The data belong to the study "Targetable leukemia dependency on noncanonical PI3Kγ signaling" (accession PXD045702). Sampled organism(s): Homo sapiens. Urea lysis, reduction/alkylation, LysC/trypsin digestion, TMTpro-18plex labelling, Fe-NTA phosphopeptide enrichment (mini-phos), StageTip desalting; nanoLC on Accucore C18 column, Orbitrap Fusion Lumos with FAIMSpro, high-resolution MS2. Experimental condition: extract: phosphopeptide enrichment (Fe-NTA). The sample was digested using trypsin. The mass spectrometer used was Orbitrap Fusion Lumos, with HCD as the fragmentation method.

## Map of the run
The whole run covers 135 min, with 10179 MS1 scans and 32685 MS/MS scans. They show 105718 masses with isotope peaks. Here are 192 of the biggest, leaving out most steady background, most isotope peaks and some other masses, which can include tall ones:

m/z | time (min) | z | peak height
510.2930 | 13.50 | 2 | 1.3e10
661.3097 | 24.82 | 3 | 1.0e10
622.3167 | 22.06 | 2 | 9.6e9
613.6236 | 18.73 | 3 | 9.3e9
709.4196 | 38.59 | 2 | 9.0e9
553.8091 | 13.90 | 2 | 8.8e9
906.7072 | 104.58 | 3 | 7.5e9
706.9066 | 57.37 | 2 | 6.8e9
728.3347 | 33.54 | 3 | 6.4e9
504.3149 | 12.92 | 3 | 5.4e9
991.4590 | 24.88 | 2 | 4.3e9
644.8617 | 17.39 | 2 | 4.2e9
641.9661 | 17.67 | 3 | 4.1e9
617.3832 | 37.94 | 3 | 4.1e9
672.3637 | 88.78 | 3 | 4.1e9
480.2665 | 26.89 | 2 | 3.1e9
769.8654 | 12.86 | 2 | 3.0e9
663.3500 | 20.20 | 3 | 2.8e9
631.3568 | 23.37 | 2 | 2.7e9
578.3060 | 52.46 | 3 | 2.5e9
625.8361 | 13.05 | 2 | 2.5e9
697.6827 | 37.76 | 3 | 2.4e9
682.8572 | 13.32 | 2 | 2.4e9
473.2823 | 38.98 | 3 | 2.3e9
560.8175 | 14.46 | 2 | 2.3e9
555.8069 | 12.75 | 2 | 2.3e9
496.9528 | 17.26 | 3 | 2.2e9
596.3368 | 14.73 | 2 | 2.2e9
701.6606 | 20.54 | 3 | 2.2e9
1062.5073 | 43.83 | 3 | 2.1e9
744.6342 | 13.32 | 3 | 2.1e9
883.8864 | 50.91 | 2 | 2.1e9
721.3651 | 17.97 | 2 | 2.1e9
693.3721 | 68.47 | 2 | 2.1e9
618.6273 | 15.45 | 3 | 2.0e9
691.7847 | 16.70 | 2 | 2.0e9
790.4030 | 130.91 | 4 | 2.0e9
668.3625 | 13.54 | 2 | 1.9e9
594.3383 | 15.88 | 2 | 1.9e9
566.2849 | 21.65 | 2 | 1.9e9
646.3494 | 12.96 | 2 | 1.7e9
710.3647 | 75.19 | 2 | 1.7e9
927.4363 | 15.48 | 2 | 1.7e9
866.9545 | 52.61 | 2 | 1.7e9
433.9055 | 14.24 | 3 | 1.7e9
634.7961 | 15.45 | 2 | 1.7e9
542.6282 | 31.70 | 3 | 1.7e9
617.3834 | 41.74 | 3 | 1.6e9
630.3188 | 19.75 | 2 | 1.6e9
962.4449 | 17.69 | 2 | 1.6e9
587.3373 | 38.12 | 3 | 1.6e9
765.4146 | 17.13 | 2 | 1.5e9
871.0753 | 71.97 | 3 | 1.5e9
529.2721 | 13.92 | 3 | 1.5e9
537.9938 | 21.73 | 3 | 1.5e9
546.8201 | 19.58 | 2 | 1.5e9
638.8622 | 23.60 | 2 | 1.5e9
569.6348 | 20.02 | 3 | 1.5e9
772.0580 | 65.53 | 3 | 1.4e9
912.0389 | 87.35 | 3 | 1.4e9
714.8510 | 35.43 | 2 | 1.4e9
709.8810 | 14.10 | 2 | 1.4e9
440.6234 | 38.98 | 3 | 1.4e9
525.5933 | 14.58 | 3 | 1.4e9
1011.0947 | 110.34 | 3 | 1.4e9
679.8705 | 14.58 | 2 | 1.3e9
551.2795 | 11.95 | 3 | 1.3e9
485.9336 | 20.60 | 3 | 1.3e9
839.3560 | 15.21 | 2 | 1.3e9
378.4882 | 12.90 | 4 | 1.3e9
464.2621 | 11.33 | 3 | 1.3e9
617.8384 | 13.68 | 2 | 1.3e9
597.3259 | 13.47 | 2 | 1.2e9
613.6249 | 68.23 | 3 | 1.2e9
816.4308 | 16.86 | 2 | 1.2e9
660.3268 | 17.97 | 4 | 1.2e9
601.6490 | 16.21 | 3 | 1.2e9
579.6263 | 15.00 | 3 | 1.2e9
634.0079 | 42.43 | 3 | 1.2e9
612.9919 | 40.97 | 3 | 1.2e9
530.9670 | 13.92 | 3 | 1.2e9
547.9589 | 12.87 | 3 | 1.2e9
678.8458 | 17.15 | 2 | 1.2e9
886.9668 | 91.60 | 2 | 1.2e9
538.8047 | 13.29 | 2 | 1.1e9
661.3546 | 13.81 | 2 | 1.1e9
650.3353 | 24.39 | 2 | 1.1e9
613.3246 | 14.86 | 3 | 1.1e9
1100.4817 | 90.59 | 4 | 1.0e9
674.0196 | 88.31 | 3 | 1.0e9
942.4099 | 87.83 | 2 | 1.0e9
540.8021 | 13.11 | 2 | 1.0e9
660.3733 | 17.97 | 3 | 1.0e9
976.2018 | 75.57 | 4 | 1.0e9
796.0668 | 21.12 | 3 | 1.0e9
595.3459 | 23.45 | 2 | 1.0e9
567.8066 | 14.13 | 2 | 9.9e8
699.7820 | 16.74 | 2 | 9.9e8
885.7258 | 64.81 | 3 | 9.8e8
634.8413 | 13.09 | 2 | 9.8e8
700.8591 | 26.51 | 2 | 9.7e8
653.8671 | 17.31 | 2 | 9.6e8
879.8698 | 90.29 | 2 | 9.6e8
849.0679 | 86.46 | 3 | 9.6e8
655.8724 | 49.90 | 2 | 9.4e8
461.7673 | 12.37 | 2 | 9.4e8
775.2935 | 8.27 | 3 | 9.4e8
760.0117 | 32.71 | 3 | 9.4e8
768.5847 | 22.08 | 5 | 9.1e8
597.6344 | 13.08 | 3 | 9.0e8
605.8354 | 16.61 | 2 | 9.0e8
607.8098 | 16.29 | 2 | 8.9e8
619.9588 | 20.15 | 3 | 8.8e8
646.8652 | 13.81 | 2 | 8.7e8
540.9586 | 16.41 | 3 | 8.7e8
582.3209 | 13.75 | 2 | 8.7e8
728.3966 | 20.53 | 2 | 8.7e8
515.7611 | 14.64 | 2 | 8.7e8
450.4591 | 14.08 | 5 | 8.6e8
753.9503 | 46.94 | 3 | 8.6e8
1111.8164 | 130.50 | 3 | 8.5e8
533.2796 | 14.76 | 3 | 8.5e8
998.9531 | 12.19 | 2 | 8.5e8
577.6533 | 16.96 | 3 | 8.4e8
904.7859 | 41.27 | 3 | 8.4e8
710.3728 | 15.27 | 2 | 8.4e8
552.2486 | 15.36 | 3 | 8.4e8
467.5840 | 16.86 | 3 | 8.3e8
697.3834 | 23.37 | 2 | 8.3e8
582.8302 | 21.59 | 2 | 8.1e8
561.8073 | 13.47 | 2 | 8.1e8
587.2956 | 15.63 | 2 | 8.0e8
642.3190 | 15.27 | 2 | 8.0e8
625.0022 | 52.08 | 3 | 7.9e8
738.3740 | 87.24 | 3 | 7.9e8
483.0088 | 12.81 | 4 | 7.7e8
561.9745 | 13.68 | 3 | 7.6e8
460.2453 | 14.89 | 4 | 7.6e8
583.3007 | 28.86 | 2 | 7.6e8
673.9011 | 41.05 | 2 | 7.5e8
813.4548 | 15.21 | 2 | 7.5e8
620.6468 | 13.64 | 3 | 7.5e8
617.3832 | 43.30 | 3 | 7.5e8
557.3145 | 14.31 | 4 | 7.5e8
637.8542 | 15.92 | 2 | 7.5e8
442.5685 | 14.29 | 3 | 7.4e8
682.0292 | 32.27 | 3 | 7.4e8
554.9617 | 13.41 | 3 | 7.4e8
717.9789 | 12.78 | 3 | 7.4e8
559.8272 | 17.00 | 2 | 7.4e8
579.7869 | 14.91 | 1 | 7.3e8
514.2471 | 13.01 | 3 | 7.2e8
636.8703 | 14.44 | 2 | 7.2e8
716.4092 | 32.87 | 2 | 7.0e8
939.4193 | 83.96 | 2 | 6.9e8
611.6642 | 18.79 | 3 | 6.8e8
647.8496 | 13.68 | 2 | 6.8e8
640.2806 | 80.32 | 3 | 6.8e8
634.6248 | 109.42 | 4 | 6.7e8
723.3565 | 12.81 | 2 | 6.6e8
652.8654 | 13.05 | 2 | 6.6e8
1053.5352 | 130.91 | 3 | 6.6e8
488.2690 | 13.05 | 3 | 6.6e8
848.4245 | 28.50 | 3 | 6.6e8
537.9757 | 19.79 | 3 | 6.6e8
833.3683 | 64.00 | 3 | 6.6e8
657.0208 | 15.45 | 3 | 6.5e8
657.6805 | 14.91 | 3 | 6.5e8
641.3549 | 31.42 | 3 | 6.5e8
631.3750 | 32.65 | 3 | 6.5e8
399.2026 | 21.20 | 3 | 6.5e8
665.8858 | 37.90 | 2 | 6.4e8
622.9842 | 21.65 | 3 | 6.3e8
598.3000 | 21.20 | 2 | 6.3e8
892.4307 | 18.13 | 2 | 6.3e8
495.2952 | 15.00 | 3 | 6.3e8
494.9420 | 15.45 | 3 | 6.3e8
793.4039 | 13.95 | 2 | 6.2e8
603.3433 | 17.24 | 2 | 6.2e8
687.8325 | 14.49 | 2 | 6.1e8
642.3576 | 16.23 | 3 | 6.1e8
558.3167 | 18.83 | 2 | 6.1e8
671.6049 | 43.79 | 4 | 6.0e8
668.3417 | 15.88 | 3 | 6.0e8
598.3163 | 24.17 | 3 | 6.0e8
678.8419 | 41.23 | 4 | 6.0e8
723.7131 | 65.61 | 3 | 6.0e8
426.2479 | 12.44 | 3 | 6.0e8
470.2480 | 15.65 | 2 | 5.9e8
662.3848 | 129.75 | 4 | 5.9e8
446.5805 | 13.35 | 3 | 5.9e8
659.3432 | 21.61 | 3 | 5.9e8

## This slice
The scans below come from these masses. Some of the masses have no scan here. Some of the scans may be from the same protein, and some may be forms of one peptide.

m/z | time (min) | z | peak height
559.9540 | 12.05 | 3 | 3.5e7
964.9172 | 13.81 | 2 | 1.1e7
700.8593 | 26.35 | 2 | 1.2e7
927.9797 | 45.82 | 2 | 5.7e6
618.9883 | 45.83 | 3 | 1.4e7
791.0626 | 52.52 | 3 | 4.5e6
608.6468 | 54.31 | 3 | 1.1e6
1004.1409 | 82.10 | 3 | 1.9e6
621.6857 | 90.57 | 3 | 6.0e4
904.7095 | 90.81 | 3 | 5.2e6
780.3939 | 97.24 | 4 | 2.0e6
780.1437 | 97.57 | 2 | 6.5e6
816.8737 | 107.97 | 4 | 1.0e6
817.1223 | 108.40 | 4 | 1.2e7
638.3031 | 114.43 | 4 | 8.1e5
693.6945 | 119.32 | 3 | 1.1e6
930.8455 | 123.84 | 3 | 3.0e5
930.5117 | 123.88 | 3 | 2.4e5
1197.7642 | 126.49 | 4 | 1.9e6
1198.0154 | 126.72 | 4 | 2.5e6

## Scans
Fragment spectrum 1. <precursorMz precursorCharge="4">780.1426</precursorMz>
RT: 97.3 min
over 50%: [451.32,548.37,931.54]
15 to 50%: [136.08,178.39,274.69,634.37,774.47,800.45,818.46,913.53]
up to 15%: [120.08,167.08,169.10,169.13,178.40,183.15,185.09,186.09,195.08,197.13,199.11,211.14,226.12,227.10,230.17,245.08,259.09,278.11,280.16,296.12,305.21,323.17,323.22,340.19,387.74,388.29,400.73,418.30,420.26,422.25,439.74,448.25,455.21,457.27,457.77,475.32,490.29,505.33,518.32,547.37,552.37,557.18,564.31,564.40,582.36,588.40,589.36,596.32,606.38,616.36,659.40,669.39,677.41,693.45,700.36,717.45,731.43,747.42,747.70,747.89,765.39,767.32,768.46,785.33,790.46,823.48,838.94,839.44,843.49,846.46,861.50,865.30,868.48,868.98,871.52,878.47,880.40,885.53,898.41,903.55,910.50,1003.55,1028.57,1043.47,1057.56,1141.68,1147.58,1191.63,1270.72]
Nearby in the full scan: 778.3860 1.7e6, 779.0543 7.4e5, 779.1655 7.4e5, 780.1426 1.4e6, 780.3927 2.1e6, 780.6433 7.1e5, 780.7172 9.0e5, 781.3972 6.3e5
Matches:
1. (tmtpro)-LSEPSLPIEDSQDLYNAS(ph)PEPK(tmtpro) | 0.99
Fragment annotation: y1 at 451.32 | y2 at 548.37 | y2^2 at 274.69 | y3 at 677.41 | y4 at 774.47 | y4^2 at 387.74 | b1 at 418.30 | b2 at 505.33 | b3 at 634.37 | b5 at 818.46 | b6 at 931.54 | b8 at 1141.68 | b9 at 1270.72 | y3-H2O at 659.40 | y5-H3PO4 at 843.49 | y5-H3PO4^2 at 422.25 | y6-H3PO4^2 at 457.77 | y7-H3PO4 at 1028.57 | y8-H3PO4 at 1191.63 | y8-H3PO4^2 at 596.32 | b3-H2O at 616.36 | b5-H2O at 800.45 | b6-H2O at 913.53 | a3 at 606.38 | a5 at 790.46 | a6 at 903.55 | int. PS-H2O at 167.08 | int. LP-CO at 183.15 | int. PS at 185.09 | int. NA at 186.09 | int. EP-CO at 199.11 | int. LP at 211.14 | int. EP at 227.10 | int. ED at 245.08 | int. YN at 278.11 | int. PIE at 340.19 | int. PIED at 455.21 | immonium Y at 136.08 | cleaved tag at 305.21

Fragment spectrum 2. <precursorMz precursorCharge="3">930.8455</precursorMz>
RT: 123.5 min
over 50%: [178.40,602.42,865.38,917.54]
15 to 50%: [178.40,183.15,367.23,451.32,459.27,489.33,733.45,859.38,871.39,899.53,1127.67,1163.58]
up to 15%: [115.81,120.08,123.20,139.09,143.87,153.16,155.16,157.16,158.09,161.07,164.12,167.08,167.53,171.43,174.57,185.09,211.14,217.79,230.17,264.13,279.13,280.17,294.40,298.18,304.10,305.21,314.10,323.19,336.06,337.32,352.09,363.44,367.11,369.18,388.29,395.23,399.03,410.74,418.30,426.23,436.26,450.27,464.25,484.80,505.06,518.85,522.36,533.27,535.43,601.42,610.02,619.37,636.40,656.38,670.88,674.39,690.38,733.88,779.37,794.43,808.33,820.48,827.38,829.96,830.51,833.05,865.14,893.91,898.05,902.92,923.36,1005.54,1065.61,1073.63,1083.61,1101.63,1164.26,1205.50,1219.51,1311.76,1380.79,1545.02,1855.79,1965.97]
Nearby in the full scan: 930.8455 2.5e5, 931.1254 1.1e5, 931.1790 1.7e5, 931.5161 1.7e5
Matches:
1. (tmtpro)-LALPMS(ph)PSPLSPSPIPSPNAK(tmtpro) selected as M+1 | 0.99
Fragment annotation: y1 at 451.32 | y2 at 522.36 | y3 at 636.40 | y4 at 733.45 | y4^2 at 367.23 | y5 at 820.48 | y5^2 at 410.74 | y6 at 917.54 | y6^2 at 459.27 | y8 at 1127.67 | y10 at 1311.76 | y10^2 at 656.38 | b1 at 418.30 | b2 at 489.33 | b3 at 602.42 | b5 at 830.51 | y3-NH3 at 619.37 | y6-H2O^2 at 450.27 | b6-H3PO4 at 899.53 | b8-H3PO4 at 1083.61 | b8-H2O at 1163.58 | b11-H3PO4 at 1380.79 | int. PS-H2O at 167.08 | int. LP-CO at 183.15 | int. PS at 185.09 | int. LP at 211.14 | int. SPL-H2O at 280.17 | int. SPL at 298.18 | int. SPSP at 369.18 | int. PSPL at 395.23 | cleaved tag at 305.21

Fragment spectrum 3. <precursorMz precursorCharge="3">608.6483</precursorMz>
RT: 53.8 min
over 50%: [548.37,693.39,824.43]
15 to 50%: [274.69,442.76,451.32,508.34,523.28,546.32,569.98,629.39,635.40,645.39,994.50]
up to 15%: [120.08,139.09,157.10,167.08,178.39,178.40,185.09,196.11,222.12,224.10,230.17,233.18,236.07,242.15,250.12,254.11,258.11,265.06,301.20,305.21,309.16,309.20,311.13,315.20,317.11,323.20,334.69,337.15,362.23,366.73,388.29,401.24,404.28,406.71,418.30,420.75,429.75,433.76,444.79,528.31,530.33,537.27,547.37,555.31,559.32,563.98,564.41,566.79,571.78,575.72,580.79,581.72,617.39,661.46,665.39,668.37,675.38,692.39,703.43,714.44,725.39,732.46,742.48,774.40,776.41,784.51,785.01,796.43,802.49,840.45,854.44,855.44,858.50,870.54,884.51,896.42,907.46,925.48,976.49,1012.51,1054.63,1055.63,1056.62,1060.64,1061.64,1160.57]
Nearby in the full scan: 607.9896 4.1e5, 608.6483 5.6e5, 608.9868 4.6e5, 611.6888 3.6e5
Matches:
1. (tmtpro)-GPSFMTS(ph)PSPK(tmtpro) | 0.90
2. (tmtpro)-GPSFMTSPS(ph)PK(tmtpro) | 0.05
The doubt is over which residue is modified.
Fragment annotation, assuming the first: y1 at 451.32 | y2 at 548.37 | y2^2 at 274.69 | y3 at 635.40 | y4 at 732.46 | y4^2 at 366.73 | b1 at 362.23 | b3 at 546.32 | b4 at 693.39 | b5 at 824.43 | b6 at 925.48 | y3-H2O at 617.39 | y3-H2O^2 at 309.20 | y4-H2O at 714.44 | y5-H3PO4^2 at 401.24 | b3-H2O at 528.31 | b4-H2O at 675.38 | b6-H2O at 907.46 | b7-H3PO4 at 994.50 | a4 at 665.39 | a5 at 796.43 | int. PS-CO at 157.10 | int. PS-H2O at 167.08 | int. PS at 185.09 | int. S(ph)P at 265.06 | immonium F at 120.08 | cleaved tag at 305.21

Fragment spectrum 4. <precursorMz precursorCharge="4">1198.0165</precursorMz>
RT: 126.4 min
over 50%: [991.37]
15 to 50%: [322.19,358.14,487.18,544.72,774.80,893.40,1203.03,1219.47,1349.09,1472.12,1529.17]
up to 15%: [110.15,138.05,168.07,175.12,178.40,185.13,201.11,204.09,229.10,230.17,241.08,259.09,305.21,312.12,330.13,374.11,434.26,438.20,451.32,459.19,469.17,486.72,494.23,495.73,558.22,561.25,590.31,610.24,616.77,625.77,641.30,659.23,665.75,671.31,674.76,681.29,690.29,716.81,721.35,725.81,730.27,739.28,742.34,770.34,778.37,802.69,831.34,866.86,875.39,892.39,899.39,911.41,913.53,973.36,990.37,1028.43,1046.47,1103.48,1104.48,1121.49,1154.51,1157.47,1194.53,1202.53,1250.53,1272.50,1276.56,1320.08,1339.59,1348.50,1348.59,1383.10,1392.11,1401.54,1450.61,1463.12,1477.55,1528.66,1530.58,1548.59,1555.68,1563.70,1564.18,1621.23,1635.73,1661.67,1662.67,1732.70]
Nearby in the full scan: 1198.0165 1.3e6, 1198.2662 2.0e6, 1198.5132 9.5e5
Matches:
1. (tmtpro)-ESS(ph)MGDPMEEALALC(cam)SGSFPTDK(tmtpro)EEEDEEEEFGDFR selected as M+1 | 0.50
2. (tmtpro)-ES(ph)SMGDPMEEALALC(cam)SGSFPTDK(tmtpro)EEEDEEEEFGDFR selected as M+1 | 0.45
The doubt is over which residue is modified.
Fragment annotation, assuming the first: y1 at 175.12 | y2 at 322.19 | y4 at 494.23 | y5 at 641.30 | y6 at 770.34 | y7 at 899.39 | y8 at 1028.43 | y9 at 1157.47 | y10 at 1272.50 | y11 at 1401.54 | y12 at 1530.58 | y14^2 at 1046.47 | y16^2 at 1154.51 | y17^2 at 1203.03 | y18^2 at 1276.56 | y19^2 at 1320.08 | y20^2 at 1348.59 | y21^2 at 1392.11 | y22^2 at 1472.12 | y23^2 at 1528.66 | y24^2 at 1564.18 | b1 at 434.26 | b6 at 991.37 | b8 at 1219.47 | b9 at 1348.50 | b10 at 1477.55 | b11 at 1548.59 | b12 at 1661.67 | b13 at 1732.70 | y20-H2O^2 at 1339.59 | y21-H2O^2 at 1383.10 | y22-H2O^2 at 1463.12 | y24-NH3^2 at 1555.68 | b3-H3PO4 at 590.31 | b4-H3PO4 at 721.35 | b5-H3PO4 at 778.37 | b6-H3PO4 at 893.40 | b6-H2O at 973.36 | b8-H3PO4 at 1121.49 | b9-H3PO4 at 1250.53 | b11-H3PO4 at 1450.61 | b12-H3PO4 at 1563.70 | b24-NH3^2 at 1621.23 | int. AL at 185.13 | int. PM-CO at 201.11 | int. PM at 229.10 | int. EE-H2O at 241.08 | int. EE at 259.09 | int. EEA-H2O at 312.12 | int. EEA at 330.13 | int. PME at 358.14 | int. PMEE at 487.18 | int. PMEEA at 558.22 | int. PMEEAL at 671.31 | cleaved tag at 305.21 | y20^2 iso1 at 1349.09 | y23^2 iso1 at 1529.17 | b12 iso1 at 1662.67

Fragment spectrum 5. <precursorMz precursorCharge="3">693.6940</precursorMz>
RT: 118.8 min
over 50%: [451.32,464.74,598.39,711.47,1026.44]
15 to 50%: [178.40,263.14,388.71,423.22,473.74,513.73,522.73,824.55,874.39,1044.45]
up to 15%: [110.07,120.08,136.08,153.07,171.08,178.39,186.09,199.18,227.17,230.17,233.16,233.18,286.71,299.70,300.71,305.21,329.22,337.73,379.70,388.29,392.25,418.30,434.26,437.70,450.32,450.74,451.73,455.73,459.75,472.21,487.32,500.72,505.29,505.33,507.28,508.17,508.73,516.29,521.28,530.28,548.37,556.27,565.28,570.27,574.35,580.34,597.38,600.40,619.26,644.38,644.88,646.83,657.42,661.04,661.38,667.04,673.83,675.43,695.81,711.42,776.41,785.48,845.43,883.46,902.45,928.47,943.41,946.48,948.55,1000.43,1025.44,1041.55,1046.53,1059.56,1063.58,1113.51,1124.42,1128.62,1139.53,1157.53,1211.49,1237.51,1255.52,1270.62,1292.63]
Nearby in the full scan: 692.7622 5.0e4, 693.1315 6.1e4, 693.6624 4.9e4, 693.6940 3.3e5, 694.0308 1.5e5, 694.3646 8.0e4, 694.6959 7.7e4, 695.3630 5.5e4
Matches:
1. (tmtpro)-SLS(ph)SDS(ph)TLLLFK(tmtpro) | 0.65
2. (tmtpro)-SLSS(ph)DS(ph)TLLLFK(tmtpro) | 0.30
The doubt is over which residue is modified.
Fragment annotation, assuming the first: y1 at 451.32 | y2 at 598.39 | y2^2 at 299.70 | y3 at 711.47 | y4 at 824.55 | b1 at 392.25 | b2 at 505.33 | b5 at 874.39 | b8 at 1255.52 | b2-H2O at 487.32 | b3-H3PO4 at 574.35 | b4-H3PO4 at 661.38 | b5-H3PO4 at 776.41 | b6-H3PO4 at 943.41 | b7-H3PO4 at 1044.45 | b7-H2O at 1124.42 | b8-H3PO4 at 1157.53 | b8-H2O at 1237.51 | b9-H3PO4 at 1270.62 | prec-H3PO4^3 at 661.04 | immonium F at 120.08 | cleaved tag at 305.21

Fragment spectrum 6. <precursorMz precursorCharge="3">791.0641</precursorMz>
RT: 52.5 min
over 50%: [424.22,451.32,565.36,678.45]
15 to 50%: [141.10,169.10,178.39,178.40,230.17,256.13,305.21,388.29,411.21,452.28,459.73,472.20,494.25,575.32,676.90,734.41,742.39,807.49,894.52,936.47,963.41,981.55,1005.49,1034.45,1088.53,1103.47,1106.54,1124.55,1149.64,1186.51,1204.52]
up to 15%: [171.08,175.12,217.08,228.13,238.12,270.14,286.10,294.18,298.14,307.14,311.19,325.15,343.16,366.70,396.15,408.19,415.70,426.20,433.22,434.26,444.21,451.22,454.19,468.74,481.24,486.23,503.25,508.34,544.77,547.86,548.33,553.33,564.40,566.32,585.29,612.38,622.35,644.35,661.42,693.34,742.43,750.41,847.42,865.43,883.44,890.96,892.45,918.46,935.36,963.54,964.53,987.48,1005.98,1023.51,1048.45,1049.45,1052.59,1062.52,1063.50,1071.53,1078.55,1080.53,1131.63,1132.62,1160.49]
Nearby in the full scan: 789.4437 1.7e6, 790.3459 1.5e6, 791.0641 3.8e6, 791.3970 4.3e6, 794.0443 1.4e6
Matches:
1. (tmtpro)-FTS(ph)QDASTPASSELNK(tmtpro) | 0.98
Fragment annotation: y1 at 451.32 | y2 at 565.36 | y3 at 678.45 | y4 at 807.49 | y5 at 894.52 | y6 at 981.55 | y7 at 1052.59 | y8 at 1149.64 | y8^2 at 575.32 | b1 at 452.28 | b2 at 553.33 | b5 at 963.41 | b6 at 1034.45 | y2-NH3 at 548.33 | y3-NH3 at 661.42 | y6-H2O at 963.54 | y6-NH3 at 964.53 | y8-H2O at 1131.63 | y8-NH3 at 1132.62 | y8-H2O^2 at 566.32 | b3-H3PO4 at 622.35 | b4-H3PO4 at 750.41 | b5-H3PO4 at 865.43 | b6-H3PO4 at 936.47 | b7-H3PO4 at 1023.51 | b7-H2O at 1103.47 | b8-H3PO4 at 1124.55 | b8-H2O at 1204.52 | int. PA-CO at 141.10 | int. PA at 169.10 | int. SE at 217.08 | int. LN at 228.13 | int. PAS-H2O at 238.12 | int. PAS at 256.13 | int. TPA at 270.14 | int. PASS at 343.16 | int. SELN at 444.21 | int. PASSE at 472.20 | int. PASSEL at 585.29 | cleaved tag at 305.21

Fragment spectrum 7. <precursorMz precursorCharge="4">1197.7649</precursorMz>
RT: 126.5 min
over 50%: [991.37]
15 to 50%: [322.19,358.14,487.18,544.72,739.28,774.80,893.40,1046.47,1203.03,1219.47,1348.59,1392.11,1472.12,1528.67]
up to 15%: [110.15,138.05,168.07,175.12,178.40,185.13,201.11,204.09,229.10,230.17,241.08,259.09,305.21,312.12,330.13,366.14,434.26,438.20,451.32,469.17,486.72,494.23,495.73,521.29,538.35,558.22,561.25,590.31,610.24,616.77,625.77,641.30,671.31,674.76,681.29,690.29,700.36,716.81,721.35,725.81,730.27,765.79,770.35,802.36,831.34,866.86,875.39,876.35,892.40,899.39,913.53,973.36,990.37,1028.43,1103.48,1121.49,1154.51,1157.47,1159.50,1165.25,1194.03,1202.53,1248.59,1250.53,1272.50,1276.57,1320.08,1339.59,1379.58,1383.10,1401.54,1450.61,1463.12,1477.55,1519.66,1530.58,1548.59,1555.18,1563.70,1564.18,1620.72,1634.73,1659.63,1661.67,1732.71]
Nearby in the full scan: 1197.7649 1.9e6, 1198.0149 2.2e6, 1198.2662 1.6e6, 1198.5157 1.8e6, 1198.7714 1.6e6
Matches:
1. (tmtpro)-ESS(ph)MGDPMEEALALC(cam)SGSFPTDK(tmtpro)EEEDEEEEFGDFR | 0.95
Fragment annotation: y1 at 175.12 | y2 at 322.19 | y4 at 494.23 | y5 at 641.30 | y6 at 770.35 | y7 at 899.39 | y8 at 1028.43 | y9 at 1157.47 | y10 at 1272.50 | y11 at 1401.54 | y12 at 1530.58 | y12^2 at 765.79 | y13 at 1659.63 | y14^2 at 1046.47 | y16^2 at 1154.51 | y17^2 at 1203.03 | y17^3 at 802.36 | y18^2 at 1276.57 | y19^2 at 1320.08 | y20^2 at 1348.59 | y21^2 at 1392.11 | y22^2 at 1472.12 | y23^2 at 1528.67 | y24^2 at 1564.18 | y25^2 at 1620.72 | b1 at 434.26 | b2 at 521.29 | b5 at 876.35 | b6 at 991.37 | b8 at 1219.47 | b10 at 1477.55 | b11 at 1548.59 | b12 at 1661.67 | b13 at 1732.71 | y17-H2O^2 at 1194.03 | y20-H2O^2 at 1339.59 | y21-H2O^2 at 1383.10 | y22-H2O^2 at 1463.12 | y23-H2O^2 at 1519.66 | y24-H2O^2 at 1555.18 | b3-H3PO4 at 590.31 | b4-H3PO4 at 721.35 | b6-H3PO4 at 893.40 | b6-H2O at 973.36 | b8-H3PO4 at 1121.49 | b9-H3PO4 at 1250.53 | b10-H3PO4 at 1379.58 | b11-H3PO4 at 1450.61 | b12-H3PO4 at 1563.70 | b13-H3PO4 at 1634.73 | int. AL at 185.13 | int. PM-CO at 201.11 | int. PM at 229.10 | int. EE-H2O at 241.08 | int. EE at 259.09 | int. EEA-H2O at 312.12 | int. EEA at 330.13 | int. PME at 358.14 | int. PMEE at 487.18 | int. PMEEA at 558.22 | int. PMEEAL at 671.31 | cleaved tag at 305.21

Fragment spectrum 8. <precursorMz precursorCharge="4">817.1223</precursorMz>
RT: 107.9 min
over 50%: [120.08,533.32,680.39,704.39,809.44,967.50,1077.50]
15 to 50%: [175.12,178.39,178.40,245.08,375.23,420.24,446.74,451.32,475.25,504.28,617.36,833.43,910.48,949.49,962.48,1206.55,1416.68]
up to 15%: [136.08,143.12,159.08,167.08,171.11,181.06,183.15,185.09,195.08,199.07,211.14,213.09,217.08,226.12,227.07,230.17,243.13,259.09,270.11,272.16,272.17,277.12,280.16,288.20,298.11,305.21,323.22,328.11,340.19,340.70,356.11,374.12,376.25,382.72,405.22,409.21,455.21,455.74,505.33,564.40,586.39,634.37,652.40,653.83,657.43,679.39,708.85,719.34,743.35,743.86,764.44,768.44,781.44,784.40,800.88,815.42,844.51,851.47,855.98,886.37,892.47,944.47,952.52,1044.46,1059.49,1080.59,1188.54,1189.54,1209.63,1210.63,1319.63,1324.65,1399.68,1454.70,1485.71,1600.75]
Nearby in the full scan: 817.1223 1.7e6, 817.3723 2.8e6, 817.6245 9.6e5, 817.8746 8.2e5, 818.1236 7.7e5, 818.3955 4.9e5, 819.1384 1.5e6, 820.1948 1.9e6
Matches:
1. (tmtpro)-DLFETGLEDENNS(ph)PLEDEESLESIR selected as M+1 | 0.95
Fragment annotation: y1 at 175.12 | y2 at 288.20 | y3 at 375.23 | y4 at 504.28 | y5 at 617.36 | y6 at 704.39 | y7 at 833.43 | y8 at 962.48 | y9 at 1077.50 | y10 at 1206.55 | y11 at 1319.63 | y12 at 1416.68 | y12^2 at 708.85 | b1 at 420.24 | b2 at 533.32 | b3 at 680.39 | b4 at 809.44 | b5 at 910.48 | b6 at 967.50 | b7 at 1080.59 | b8 at 1209.63 | b9 at 1324.65 | y7-H2O at 815.42 | y8-H2O at 944.47 | y9-H2O at 1059.49 | y10-H2O at 1188.54 | y13-H3PO4 at 1485.71 | y13-H3PO4^2 at 743.35 | b5-H2O at 892.47 | b6-H2O at 949.49 | a2 at 505.33 | a3 at 652.40 | a4 at 781.44 | int. GL-CO at 143.12 | int. TG at 159.08 | int. GL at 171.11 | int. PL-CO at 183.15 | int. ES-H2O at 199.07 | int. PL at 211.14 | int. ES at 217.08 | int. ED-H2O at 227.07 | int. LE at 243.13 | int. ED at 245.08 | int. EE at 259.09 | int. TGL at 272.16 | int. FE at 277.12 | int. PLE at 340.19 | int. EDE-H2O at 356.11 | int. EDE at 374.12 | int. PLED at 455.21 | immonium F at 120.08 | cleaved tag at 305.21 | y13-H3PO4^2 iso1 at 743.86 | y10-H2O iso1 at 1189.54 | b8 iso1 at 1210.63

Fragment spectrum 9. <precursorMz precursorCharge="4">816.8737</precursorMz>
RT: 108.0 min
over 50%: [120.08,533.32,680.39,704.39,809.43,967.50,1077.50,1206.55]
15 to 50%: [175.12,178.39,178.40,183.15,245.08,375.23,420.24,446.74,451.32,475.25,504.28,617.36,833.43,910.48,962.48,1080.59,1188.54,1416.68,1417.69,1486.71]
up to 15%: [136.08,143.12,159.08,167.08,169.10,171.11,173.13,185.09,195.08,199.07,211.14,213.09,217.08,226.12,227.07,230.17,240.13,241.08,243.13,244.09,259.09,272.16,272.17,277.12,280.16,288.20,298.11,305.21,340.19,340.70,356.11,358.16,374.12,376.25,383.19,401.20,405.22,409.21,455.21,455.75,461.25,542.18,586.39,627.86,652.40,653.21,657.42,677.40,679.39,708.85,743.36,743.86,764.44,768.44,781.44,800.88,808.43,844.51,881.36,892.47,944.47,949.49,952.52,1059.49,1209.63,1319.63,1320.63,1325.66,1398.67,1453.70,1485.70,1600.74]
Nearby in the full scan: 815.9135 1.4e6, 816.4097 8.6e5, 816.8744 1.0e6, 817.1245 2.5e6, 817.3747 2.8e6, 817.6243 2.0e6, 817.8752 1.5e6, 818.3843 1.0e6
Matches:
1. (tmtpro)-DLFETGLEDENNS(ph)PLEDEESLESIR | 0.99
Fragment annotation: y1 at 175.12 | y2 at 288.20 | y3 at 375.23 | y4 at 504.28 | y5 at 617.36 | y6 at 704.39 | y7 at 833.43 | y8 at 962.48 | y9 at 1077.50 | y10 at 1206.55 | y11 at 1319.63 | y12 at 1416.68 | y12^2 at 708.85 | b1 at 420.24 | b2 at 533.32 | b3 at 680.39 | b4 at 809.43 | b5 at 910.48 | b6 at 967.50 | b7 at 1080.59 | b8 at 1209.63 | b10 at 1453.70 | y8-H2O at 944.47 | y9-H2O at 1059.49 | y10-H2O at 1188.54 | y12-H2O at 1398.67 | y13-H3PO4 at 1485.70 | y13-H3PO4^2 at 743.36 | b5-H2O at 892.47 | b6-H2O at 949.49 | a3 at 652.40 | a4 at 781.44 | int. GL-CO at 143.12 | int. TG at 159.08 | int. GL at 171.11 | int. PL-CO at 183.15 | int. ES-H2O at 199.07 | int. PL at 211.14 | int. ES at 217.08 | int. ED-H2O at 227.07 | int. EE-H2O at 241.08 | int. LE at 243.13 | int. EN at 244.09 | int. ED at 245.08 | int. EE at 259.09 | int. TGL at 272.16 | int. FE at 277.12 | int. PLE at 340.19 | int. EDE-H2O at 356.11 | int. LED at 358.16 | int. EDE at 374.12 | int. ETGL at 401.20 | int. PLED at 455.21 | immonium F at 120.08 | cleaved tag at 305.21 | y13-H3PO4^2 iso1 at 743.86 | y11 iso1 at 1320.63 | y12 iso1 at 1417.69 | y13-H3PO4 iso1 at 1486.71

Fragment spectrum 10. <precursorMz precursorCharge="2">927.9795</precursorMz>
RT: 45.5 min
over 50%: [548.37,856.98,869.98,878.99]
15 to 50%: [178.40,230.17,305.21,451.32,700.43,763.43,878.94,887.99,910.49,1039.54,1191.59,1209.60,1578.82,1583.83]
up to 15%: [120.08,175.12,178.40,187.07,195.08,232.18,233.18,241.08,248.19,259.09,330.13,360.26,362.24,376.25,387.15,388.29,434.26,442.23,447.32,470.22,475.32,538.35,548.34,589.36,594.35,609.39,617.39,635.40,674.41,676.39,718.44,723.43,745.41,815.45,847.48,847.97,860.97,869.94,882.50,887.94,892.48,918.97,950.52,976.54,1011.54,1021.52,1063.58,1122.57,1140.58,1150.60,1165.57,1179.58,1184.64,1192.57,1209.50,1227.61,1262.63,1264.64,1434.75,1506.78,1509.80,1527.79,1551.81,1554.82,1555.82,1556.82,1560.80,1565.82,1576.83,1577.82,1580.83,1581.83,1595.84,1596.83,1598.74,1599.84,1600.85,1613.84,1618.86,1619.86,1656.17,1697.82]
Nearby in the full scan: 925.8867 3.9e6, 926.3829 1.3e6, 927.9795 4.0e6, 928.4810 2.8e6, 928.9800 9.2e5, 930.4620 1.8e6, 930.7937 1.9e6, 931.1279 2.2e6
Matches:
1. (tmtpro)-GLNSSFETS(ph)PK(tmtpro) | 0.98
Fragment annotation: y1 at 451.32 | y2 at 548.37 | b1 at 362.24 | b2 at 475.32 | b3 at 589.36 | b4 at 676.39 | b5 at 763.43 | b6 at 910.49 | b7 at 1039.54 | b8 at 1140.58 | y3-H3PO4 at 617.39 | y4-H3PO4 at 718.44 | y5-H3PO4 at 847.48 | b5-H2O at 745.41 | b6-H2O at 892.48 | b7-H2O at 1021.52 | b8-H2O at 1122.57 | b9-H3PO4 at 1209.60 | a2 at 447.32 | a6 at 882.50 | a7 at 1011.54 | prec-H3PO4^2 at 878.99 | prec-H2O^2 at 918.97 | immonium F at 120.08 | cleaved tag at 305.21

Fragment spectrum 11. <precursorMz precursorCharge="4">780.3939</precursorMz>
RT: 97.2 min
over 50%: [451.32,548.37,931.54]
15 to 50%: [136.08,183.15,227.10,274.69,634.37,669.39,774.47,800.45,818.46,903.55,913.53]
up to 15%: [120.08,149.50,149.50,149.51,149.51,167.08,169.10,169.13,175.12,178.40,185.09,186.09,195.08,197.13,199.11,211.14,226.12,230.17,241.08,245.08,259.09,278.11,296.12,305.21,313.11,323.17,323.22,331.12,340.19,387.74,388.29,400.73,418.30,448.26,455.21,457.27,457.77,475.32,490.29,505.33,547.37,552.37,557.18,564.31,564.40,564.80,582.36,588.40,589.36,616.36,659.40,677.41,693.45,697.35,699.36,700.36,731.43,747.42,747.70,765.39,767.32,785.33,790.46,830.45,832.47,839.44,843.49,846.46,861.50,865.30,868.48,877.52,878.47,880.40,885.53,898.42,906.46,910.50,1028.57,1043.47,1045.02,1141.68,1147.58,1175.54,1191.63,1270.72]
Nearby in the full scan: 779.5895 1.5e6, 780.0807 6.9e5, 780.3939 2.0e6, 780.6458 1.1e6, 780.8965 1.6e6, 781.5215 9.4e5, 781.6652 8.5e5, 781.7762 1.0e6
Matches:
1. (tmtpro)-LSEPSLPIEDSQDLYNAS(ph)PEPK(tmtpro) selected as M+1 | 0.95
Fragment annotation: y1 at 451.32 | y2 at 548.37 | y2^2 at 274.69 | y3 at 677.41 | y4 at 774.47 | y4^2 at 387.74 | b1 at 418.30 | b2 at 505.33 | b3 at 634.37 | b5 at 818.46 | b6 at 931.54 | b8 at 1141.68 | b9 at 1270.72 | y3-H2O at 659.40 | y5-H3PO4 at 843.49 | y6-H3PO4^2 at 457.77 | y7-H3PO4 at 1028.57 | y8-H3PO4 at 1191.63 | y16-H3PO4^2 at 1045.02 | b3-H2O at 616.36 | b5-H2O at 800.45 | b6-H2O at 913.53 | a5 at 790.46 | a6 at 903.55 | int. PS-H2O at 167.08 | int. LP-CO at 183.15 | int. PS at 185.09 | int. NA at 186.09 | int. EP-CO at 199.11 | int. LP at 211.14 | int. EP at 227.10 | int. ED at 245.08 | int. YN at 278.11 | int. DSQ-H2O at 313.11 | int. DSQ at 331.12 | int. PIE at 340.19 | int. PIED at 455.21 | immonium Y at 136.08 | cleaved tag at 305.21

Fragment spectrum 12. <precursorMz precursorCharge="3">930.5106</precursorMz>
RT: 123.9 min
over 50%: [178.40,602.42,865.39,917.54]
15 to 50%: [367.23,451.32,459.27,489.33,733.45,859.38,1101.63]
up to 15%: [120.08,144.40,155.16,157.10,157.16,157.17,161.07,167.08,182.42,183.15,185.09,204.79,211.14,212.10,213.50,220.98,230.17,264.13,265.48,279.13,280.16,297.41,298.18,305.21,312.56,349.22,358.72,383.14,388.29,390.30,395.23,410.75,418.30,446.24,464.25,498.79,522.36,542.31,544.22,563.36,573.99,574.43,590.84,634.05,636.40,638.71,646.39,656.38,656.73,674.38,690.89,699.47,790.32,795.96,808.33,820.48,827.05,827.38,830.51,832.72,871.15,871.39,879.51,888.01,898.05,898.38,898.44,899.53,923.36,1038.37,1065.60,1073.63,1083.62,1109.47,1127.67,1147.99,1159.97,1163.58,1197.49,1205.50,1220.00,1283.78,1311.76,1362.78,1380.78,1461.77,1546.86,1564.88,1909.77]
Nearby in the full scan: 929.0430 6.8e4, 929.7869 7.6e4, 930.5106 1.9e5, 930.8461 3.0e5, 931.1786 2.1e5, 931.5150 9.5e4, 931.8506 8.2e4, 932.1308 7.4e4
Matches:
1. (tmtpro)-LALPMS(ph)PSPLSPSPIPSPNAK(tmtpro) | 0.99
Fragment annotation: y1 at 451.32 | y2 at 522.36 | y3 at 636.40 | y4 at 733.45 | y4^2 at 367.23 | y5 at 820.48 | y5^2 at 410.75 | y6 at 917.54 | y6^2 at 459.27 | y8 at 1127.67 | y10 at 1311.76 | y10^2 at 656.38 | b1 at 418.30 | b2 at 489.33 | b3 at 602.42 | b4 at 699.47 | b5 at 830.51 | y4-NH3^2 at 358.72 | y11-H2O^2 at 690.89 | y13-H2O^2 at 795.96 | y15-H2O^2 at 888.01 | b6-H3PO4 at 899.53 | b8-H3PO4 at 1083.62 | b8-H2O at 1163.58 | b11-H3PO4 at 1380.78 | b13-H3PO4 at 1564.88 | a1 at 390.30 | a3 at 574.43 | int. PS-CO at 157.10 | int. PS-H2O at 167.08 | int. LP-CO at 183.15 | int. PS at 185.09 | int. LP at 211.14 | int. PN at 212.10 | int. SPL-H2O at 280.16 | int. SPL at 298.18 | int. PSPL at 395.23 | cleaved tag at 305.21

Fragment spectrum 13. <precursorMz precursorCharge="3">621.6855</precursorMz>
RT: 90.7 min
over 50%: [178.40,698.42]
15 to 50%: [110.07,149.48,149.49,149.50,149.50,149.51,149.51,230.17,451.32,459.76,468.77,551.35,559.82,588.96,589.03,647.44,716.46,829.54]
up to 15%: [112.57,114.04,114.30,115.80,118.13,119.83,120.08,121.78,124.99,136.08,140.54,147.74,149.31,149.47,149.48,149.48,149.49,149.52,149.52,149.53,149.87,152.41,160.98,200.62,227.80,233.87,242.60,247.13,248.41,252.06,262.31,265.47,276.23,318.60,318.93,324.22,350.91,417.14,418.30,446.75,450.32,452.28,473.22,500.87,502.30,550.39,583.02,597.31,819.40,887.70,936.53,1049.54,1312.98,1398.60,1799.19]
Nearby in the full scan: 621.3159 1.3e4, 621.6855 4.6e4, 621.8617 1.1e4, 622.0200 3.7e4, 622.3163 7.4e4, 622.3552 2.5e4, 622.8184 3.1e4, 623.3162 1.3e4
Matches:
1. (tmtpro)-FVFHTLS(ph)PVK(tmtpro) | 0.99
Fragment annotation: y1 at 451.32 | y2 at 550.39 | y3 at 647.44 | y3^2 at 324.22 | b1 at 452.28 | b2 at 551.35 | b3 at 698.42 | b5 at 936.53 | b5^2 at 468.77 | y4-H3PO4 at 716.46 | y5-H3PO4 at 829.54 | b5-H2O^2 at 459.76 | b7-H3PO4^2 at 559.82 | prec-H3PO4^3 at 589.03 | immonium H at 110.07 | immonium F at 120.08

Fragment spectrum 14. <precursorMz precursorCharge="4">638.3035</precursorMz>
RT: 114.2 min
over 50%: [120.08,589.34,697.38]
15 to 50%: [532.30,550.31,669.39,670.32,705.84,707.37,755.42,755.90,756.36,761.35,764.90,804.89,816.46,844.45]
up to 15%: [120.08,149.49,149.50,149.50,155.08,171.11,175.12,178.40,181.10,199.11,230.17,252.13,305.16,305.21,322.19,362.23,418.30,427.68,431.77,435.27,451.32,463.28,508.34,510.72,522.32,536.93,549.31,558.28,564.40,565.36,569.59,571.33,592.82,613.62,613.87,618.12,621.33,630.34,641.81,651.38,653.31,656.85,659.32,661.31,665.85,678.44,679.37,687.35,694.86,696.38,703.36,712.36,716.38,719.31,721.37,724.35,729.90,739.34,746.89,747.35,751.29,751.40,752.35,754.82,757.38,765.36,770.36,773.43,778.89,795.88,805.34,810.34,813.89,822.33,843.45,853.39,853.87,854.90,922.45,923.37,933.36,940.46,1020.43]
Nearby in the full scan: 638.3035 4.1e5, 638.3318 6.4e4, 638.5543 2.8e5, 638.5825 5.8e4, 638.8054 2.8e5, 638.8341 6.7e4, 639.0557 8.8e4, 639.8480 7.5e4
Matches:
1. (tmtpro)-GTSFFPTAGGFRS(ph)PS(ph)PGLFR | 0.99
Fragment annotation: y1 at 175.12 | y2 at 322.19 | y3 at 435.27 | y5 at 589.34 | y7 at 853.39 | y12^2 at 719.31 | y13^2 at 754.82 | y14^2 at 805.34 | y15^2 at 853.87 | y15^3 at 569.59 | b1 at 362.23 | b2 at 463.28 | b3 at 550.31 | b4 at 697.38 | b5 at 844.45 | y2-NH3 at 305.16 | y7-H3PO4 at 755.42 | y11-H3PO4^2 at 641.81 | y12-H3PO4^2 at 670.32 | y13-H3PO4^2 at 705.84 | y14-H3PO4^2 at 756.36 | y15-H3PO4^2 at 804.89 | b3-H2O at 532.30 | b4-H2O at 679.37 | a3 at 522.32 | a4 at 669.39 | a5 at 816.46 | int. PG at 155.08 | int. GL at 171.11 | int. PT-H2O at 181.10 | int. PT at 199.11 | immonium F at 120.08 | cleaved tag at 305.21

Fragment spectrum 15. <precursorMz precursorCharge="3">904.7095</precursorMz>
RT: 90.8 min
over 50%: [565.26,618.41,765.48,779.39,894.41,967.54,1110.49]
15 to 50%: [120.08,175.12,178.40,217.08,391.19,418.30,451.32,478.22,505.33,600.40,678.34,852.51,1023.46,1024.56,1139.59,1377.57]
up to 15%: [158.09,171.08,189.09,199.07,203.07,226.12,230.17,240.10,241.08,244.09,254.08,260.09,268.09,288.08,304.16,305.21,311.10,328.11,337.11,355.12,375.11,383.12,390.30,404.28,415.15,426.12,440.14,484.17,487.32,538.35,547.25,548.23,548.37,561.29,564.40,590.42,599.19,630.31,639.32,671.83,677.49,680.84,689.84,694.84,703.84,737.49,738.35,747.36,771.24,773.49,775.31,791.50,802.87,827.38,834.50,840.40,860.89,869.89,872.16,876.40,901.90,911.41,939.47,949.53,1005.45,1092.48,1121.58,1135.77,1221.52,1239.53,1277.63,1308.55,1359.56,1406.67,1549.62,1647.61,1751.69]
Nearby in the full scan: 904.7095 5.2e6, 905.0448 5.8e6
Matches:
1. (tmtpro)-LSLFSDGDS(ph)S(ph)ESEDTLSSSER | 0.98
Fragment annotation: y1 at 175.12 | y2 at 304.16 | y3 at 391.19 | y4 at 478.22 | y5 at 565.26 | y6 at 678.34 | y7 at 779.39 | y8 at 894.41 | y9 at 1023.46 | y10 at 1110.49 | y11 at 1239.53 | b1 at 418.30 | b2 at 505.33 | b3 at 618.41 | b4 at 765.48 | b5 at 852.51 | b6 at 967.54 | b7 at 1024.56 | b8 at 1139.59 | y1-NH3 at 158.09 | y5-H2O at 547.25 | y5-NH3 at 548.23 | y8-H2O at 876.40 | y9-H2O at 1005.45 | y10-H2O at 1092.48 | y11-H2O at 1221.52 | y12-H3PO4 at 1308.55 | b2-H2O at 487.32 | b3-H2O at 600.40 | b5-H2O at 834.50 | b6-H2O at 949.53 | b8-H2O at 1121.58 | a1 at 390.30 | a3 at 590.42 | a4 at 737.49 | int. ES-CO at 189.09 | int. ES-H2O at 199.07 | int. SD at 203.07 | int. ES at 217.08 | int. SDG at 260.09 | int. DGD at 288.08 | int. SDGD at 375.11 | immonium F at 120.08 | cleaved tag at 305.21

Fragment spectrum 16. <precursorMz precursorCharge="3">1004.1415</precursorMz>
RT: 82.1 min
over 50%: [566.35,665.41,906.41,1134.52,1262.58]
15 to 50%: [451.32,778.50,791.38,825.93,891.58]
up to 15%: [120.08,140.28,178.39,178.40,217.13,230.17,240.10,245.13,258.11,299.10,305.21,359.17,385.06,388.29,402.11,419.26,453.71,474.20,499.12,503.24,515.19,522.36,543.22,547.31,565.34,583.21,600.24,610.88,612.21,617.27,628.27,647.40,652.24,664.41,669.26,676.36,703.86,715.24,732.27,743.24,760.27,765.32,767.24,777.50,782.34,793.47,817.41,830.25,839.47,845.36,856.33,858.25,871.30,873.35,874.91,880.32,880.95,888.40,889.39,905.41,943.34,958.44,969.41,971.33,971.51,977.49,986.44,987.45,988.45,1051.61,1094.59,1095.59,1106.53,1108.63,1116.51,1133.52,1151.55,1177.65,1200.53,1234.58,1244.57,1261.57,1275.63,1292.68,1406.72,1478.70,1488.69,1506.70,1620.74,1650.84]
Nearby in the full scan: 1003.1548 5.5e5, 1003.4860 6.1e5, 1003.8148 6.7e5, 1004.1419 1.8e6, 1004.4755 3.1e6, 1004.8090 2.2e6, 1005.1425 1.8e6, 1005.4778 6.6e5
Matches:
1. (tmtpro)-NQEDDVEQPFNDS(ph)GC(cam)LLVDK(tmtpro) | 0.99
Fragment annotation: y1 at 451.32 | y2 at 566.35 | y3 at 665.41 | y4 at 778.50 | y5 at 891.58 | y6 at 1051.61 | y7 at 1108.63 | y8 at 1275.63 | y12^2 at 874.91 | b1 at 419.26 | b2 at 547.31 | b3 at 676.36 | b4 at 791.38 | b5 at 906.41 | b7 at 1134.52 | b8 at 1262.58 | b10 at 1506.70 | b11 at 1620.74 | y3-H2O at 647.40 | y8-H3PO4 at 1177.65 | y9-H3PO4 at 1292.68 | y10-H3PO4 at 1406.72 | y10-H3PO4^2 at 703.86 | y12-H3PO4 at 1650.84 | y12-H3PO4^2 at 825.93 | b5-H2O at 888.40 | b5-NH3 at 889.39 | b6-NH3 at 988.45 | b7-H2O at 1116.51 | b8-H2O at 1244.57 | b10-H2O at 1488.69 | a7 at 1106.53 | a8 at 1234.58 | a10 at 1478.70 | int. PF-CO at 217.13 | int. QE-H2O at 240.10 | int. PF at 245.13 | int. QE at 258.11 | int. PFN at 359.17 | int. S(ph)GC(cam) at 385.06 | int. PFND at 474.20 | immonium F at 120.08 | cleaved tag at 305.21

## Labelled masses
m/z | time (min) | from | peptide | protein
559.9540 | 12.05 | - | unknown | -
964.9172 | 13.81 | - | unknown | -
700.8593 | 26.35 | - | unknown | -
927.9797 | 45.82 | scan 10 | (tmtpro)-GLNSSFETS(ph)PK(tmtpro) | VRK3
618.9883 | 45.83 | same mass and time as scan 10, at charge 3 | (tmtpro)-GLNSSFETS(ph)PK(tmtpro) | VRK3
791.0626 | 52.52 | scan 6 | (tmtpro)-FTS(ph)QDASTPASSELNK(tmtpro) | CLSPN
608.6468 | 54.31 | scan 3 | (tmtpro)-GPSFMTS(ph)PSPK(tmtpro) (site uncertain) | CLSPN
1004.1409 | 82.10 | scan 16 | (tmtpro)-NQEDDVEQPFNDS(ph)GC(cam)LLVDK(tmtpro) | CLSPN
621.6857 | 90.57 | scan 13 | (tmtpro)-FVFHTLS(ph)PVK(tmtpro) | CLSPN
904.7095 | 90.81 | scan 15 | (tmtpro)-LSLFSDGDS(ph)S(ph)ESEDTLSSSER | VRK3
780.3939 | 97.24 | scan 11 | (tmtpro)-LSEPSLPIEDSQDLYNAS(ph)PEPK(tmtpro) selected as M+1 | CLSPN
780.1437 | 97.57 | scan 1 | (tmtpro)-LSEPSLPIEDSQDLYNAS(ph)PEPK(tmtpro) | CLSPN
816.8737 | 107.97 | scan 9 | (tmtpro)-DLFETGLEDENNS(ph)PLEDEESLESIR | CLSPN
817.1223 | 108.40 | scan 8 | (tmtpro)-DLFETGLEDENNS(ph)PLEDEESLESIR selected as M+1 | CLSPN
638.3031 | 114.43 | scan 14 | (tmtpro)-GTSFFPTAGGFRS(ph)PS(ph)PGLFR | CLSPN
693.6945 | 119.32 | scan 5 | (tmtpro)-SLS(ph)SDS(ph)TLLLFK(tmtpro) (site uncertain) | CLSPN
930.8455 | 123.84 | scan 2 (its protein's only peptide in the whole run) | (tmtpro)-LALPMS(ph)PSPLSPSPIPSPNAK(tmtpro) selected as M+1 | TNFRSF21 (rests on one peptide)
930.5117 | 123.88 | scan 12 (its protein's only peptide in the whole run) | (tmtpro)-LALPMS(ph)PSPLSPSPIPSPNAK(tmtpro) | TNFRSF21 (rests on one peptide)
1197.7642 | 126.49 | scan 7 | (tmtpro)-ESS(ph)MGDPMEEALALC(cam)SGSFPTDK(tmtpro)EEEDEEEEFGDFR | CLSPN
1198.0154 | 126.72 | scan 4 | (tmtpro)-ESS(ph)MGDPMEEALALC(cam)SGSFPTDK(tmtpro)EEEDEEEEFGDFR selected as M+1 (site uncertain) | CLSPN

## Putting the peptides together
- Scans 1, 3, 4, 5, 6, 7, 8, 9, 11, 13, 14 and 16: 9 peptides of Claspin (CLSPN, Q9HAW4). These scans cover residues 193-237, 718-729, 796-815, 829-850, 948-963, 967-1002, 1283-1292 and 1308-1318 of its 1339 residues.
- Scans 10 and 15: 2 peptides of Serine/threonine-protein kinase VRK3 (VRK3, Q8IV63). These scans cover residues 51-61 and 74-94 of its 474 residues.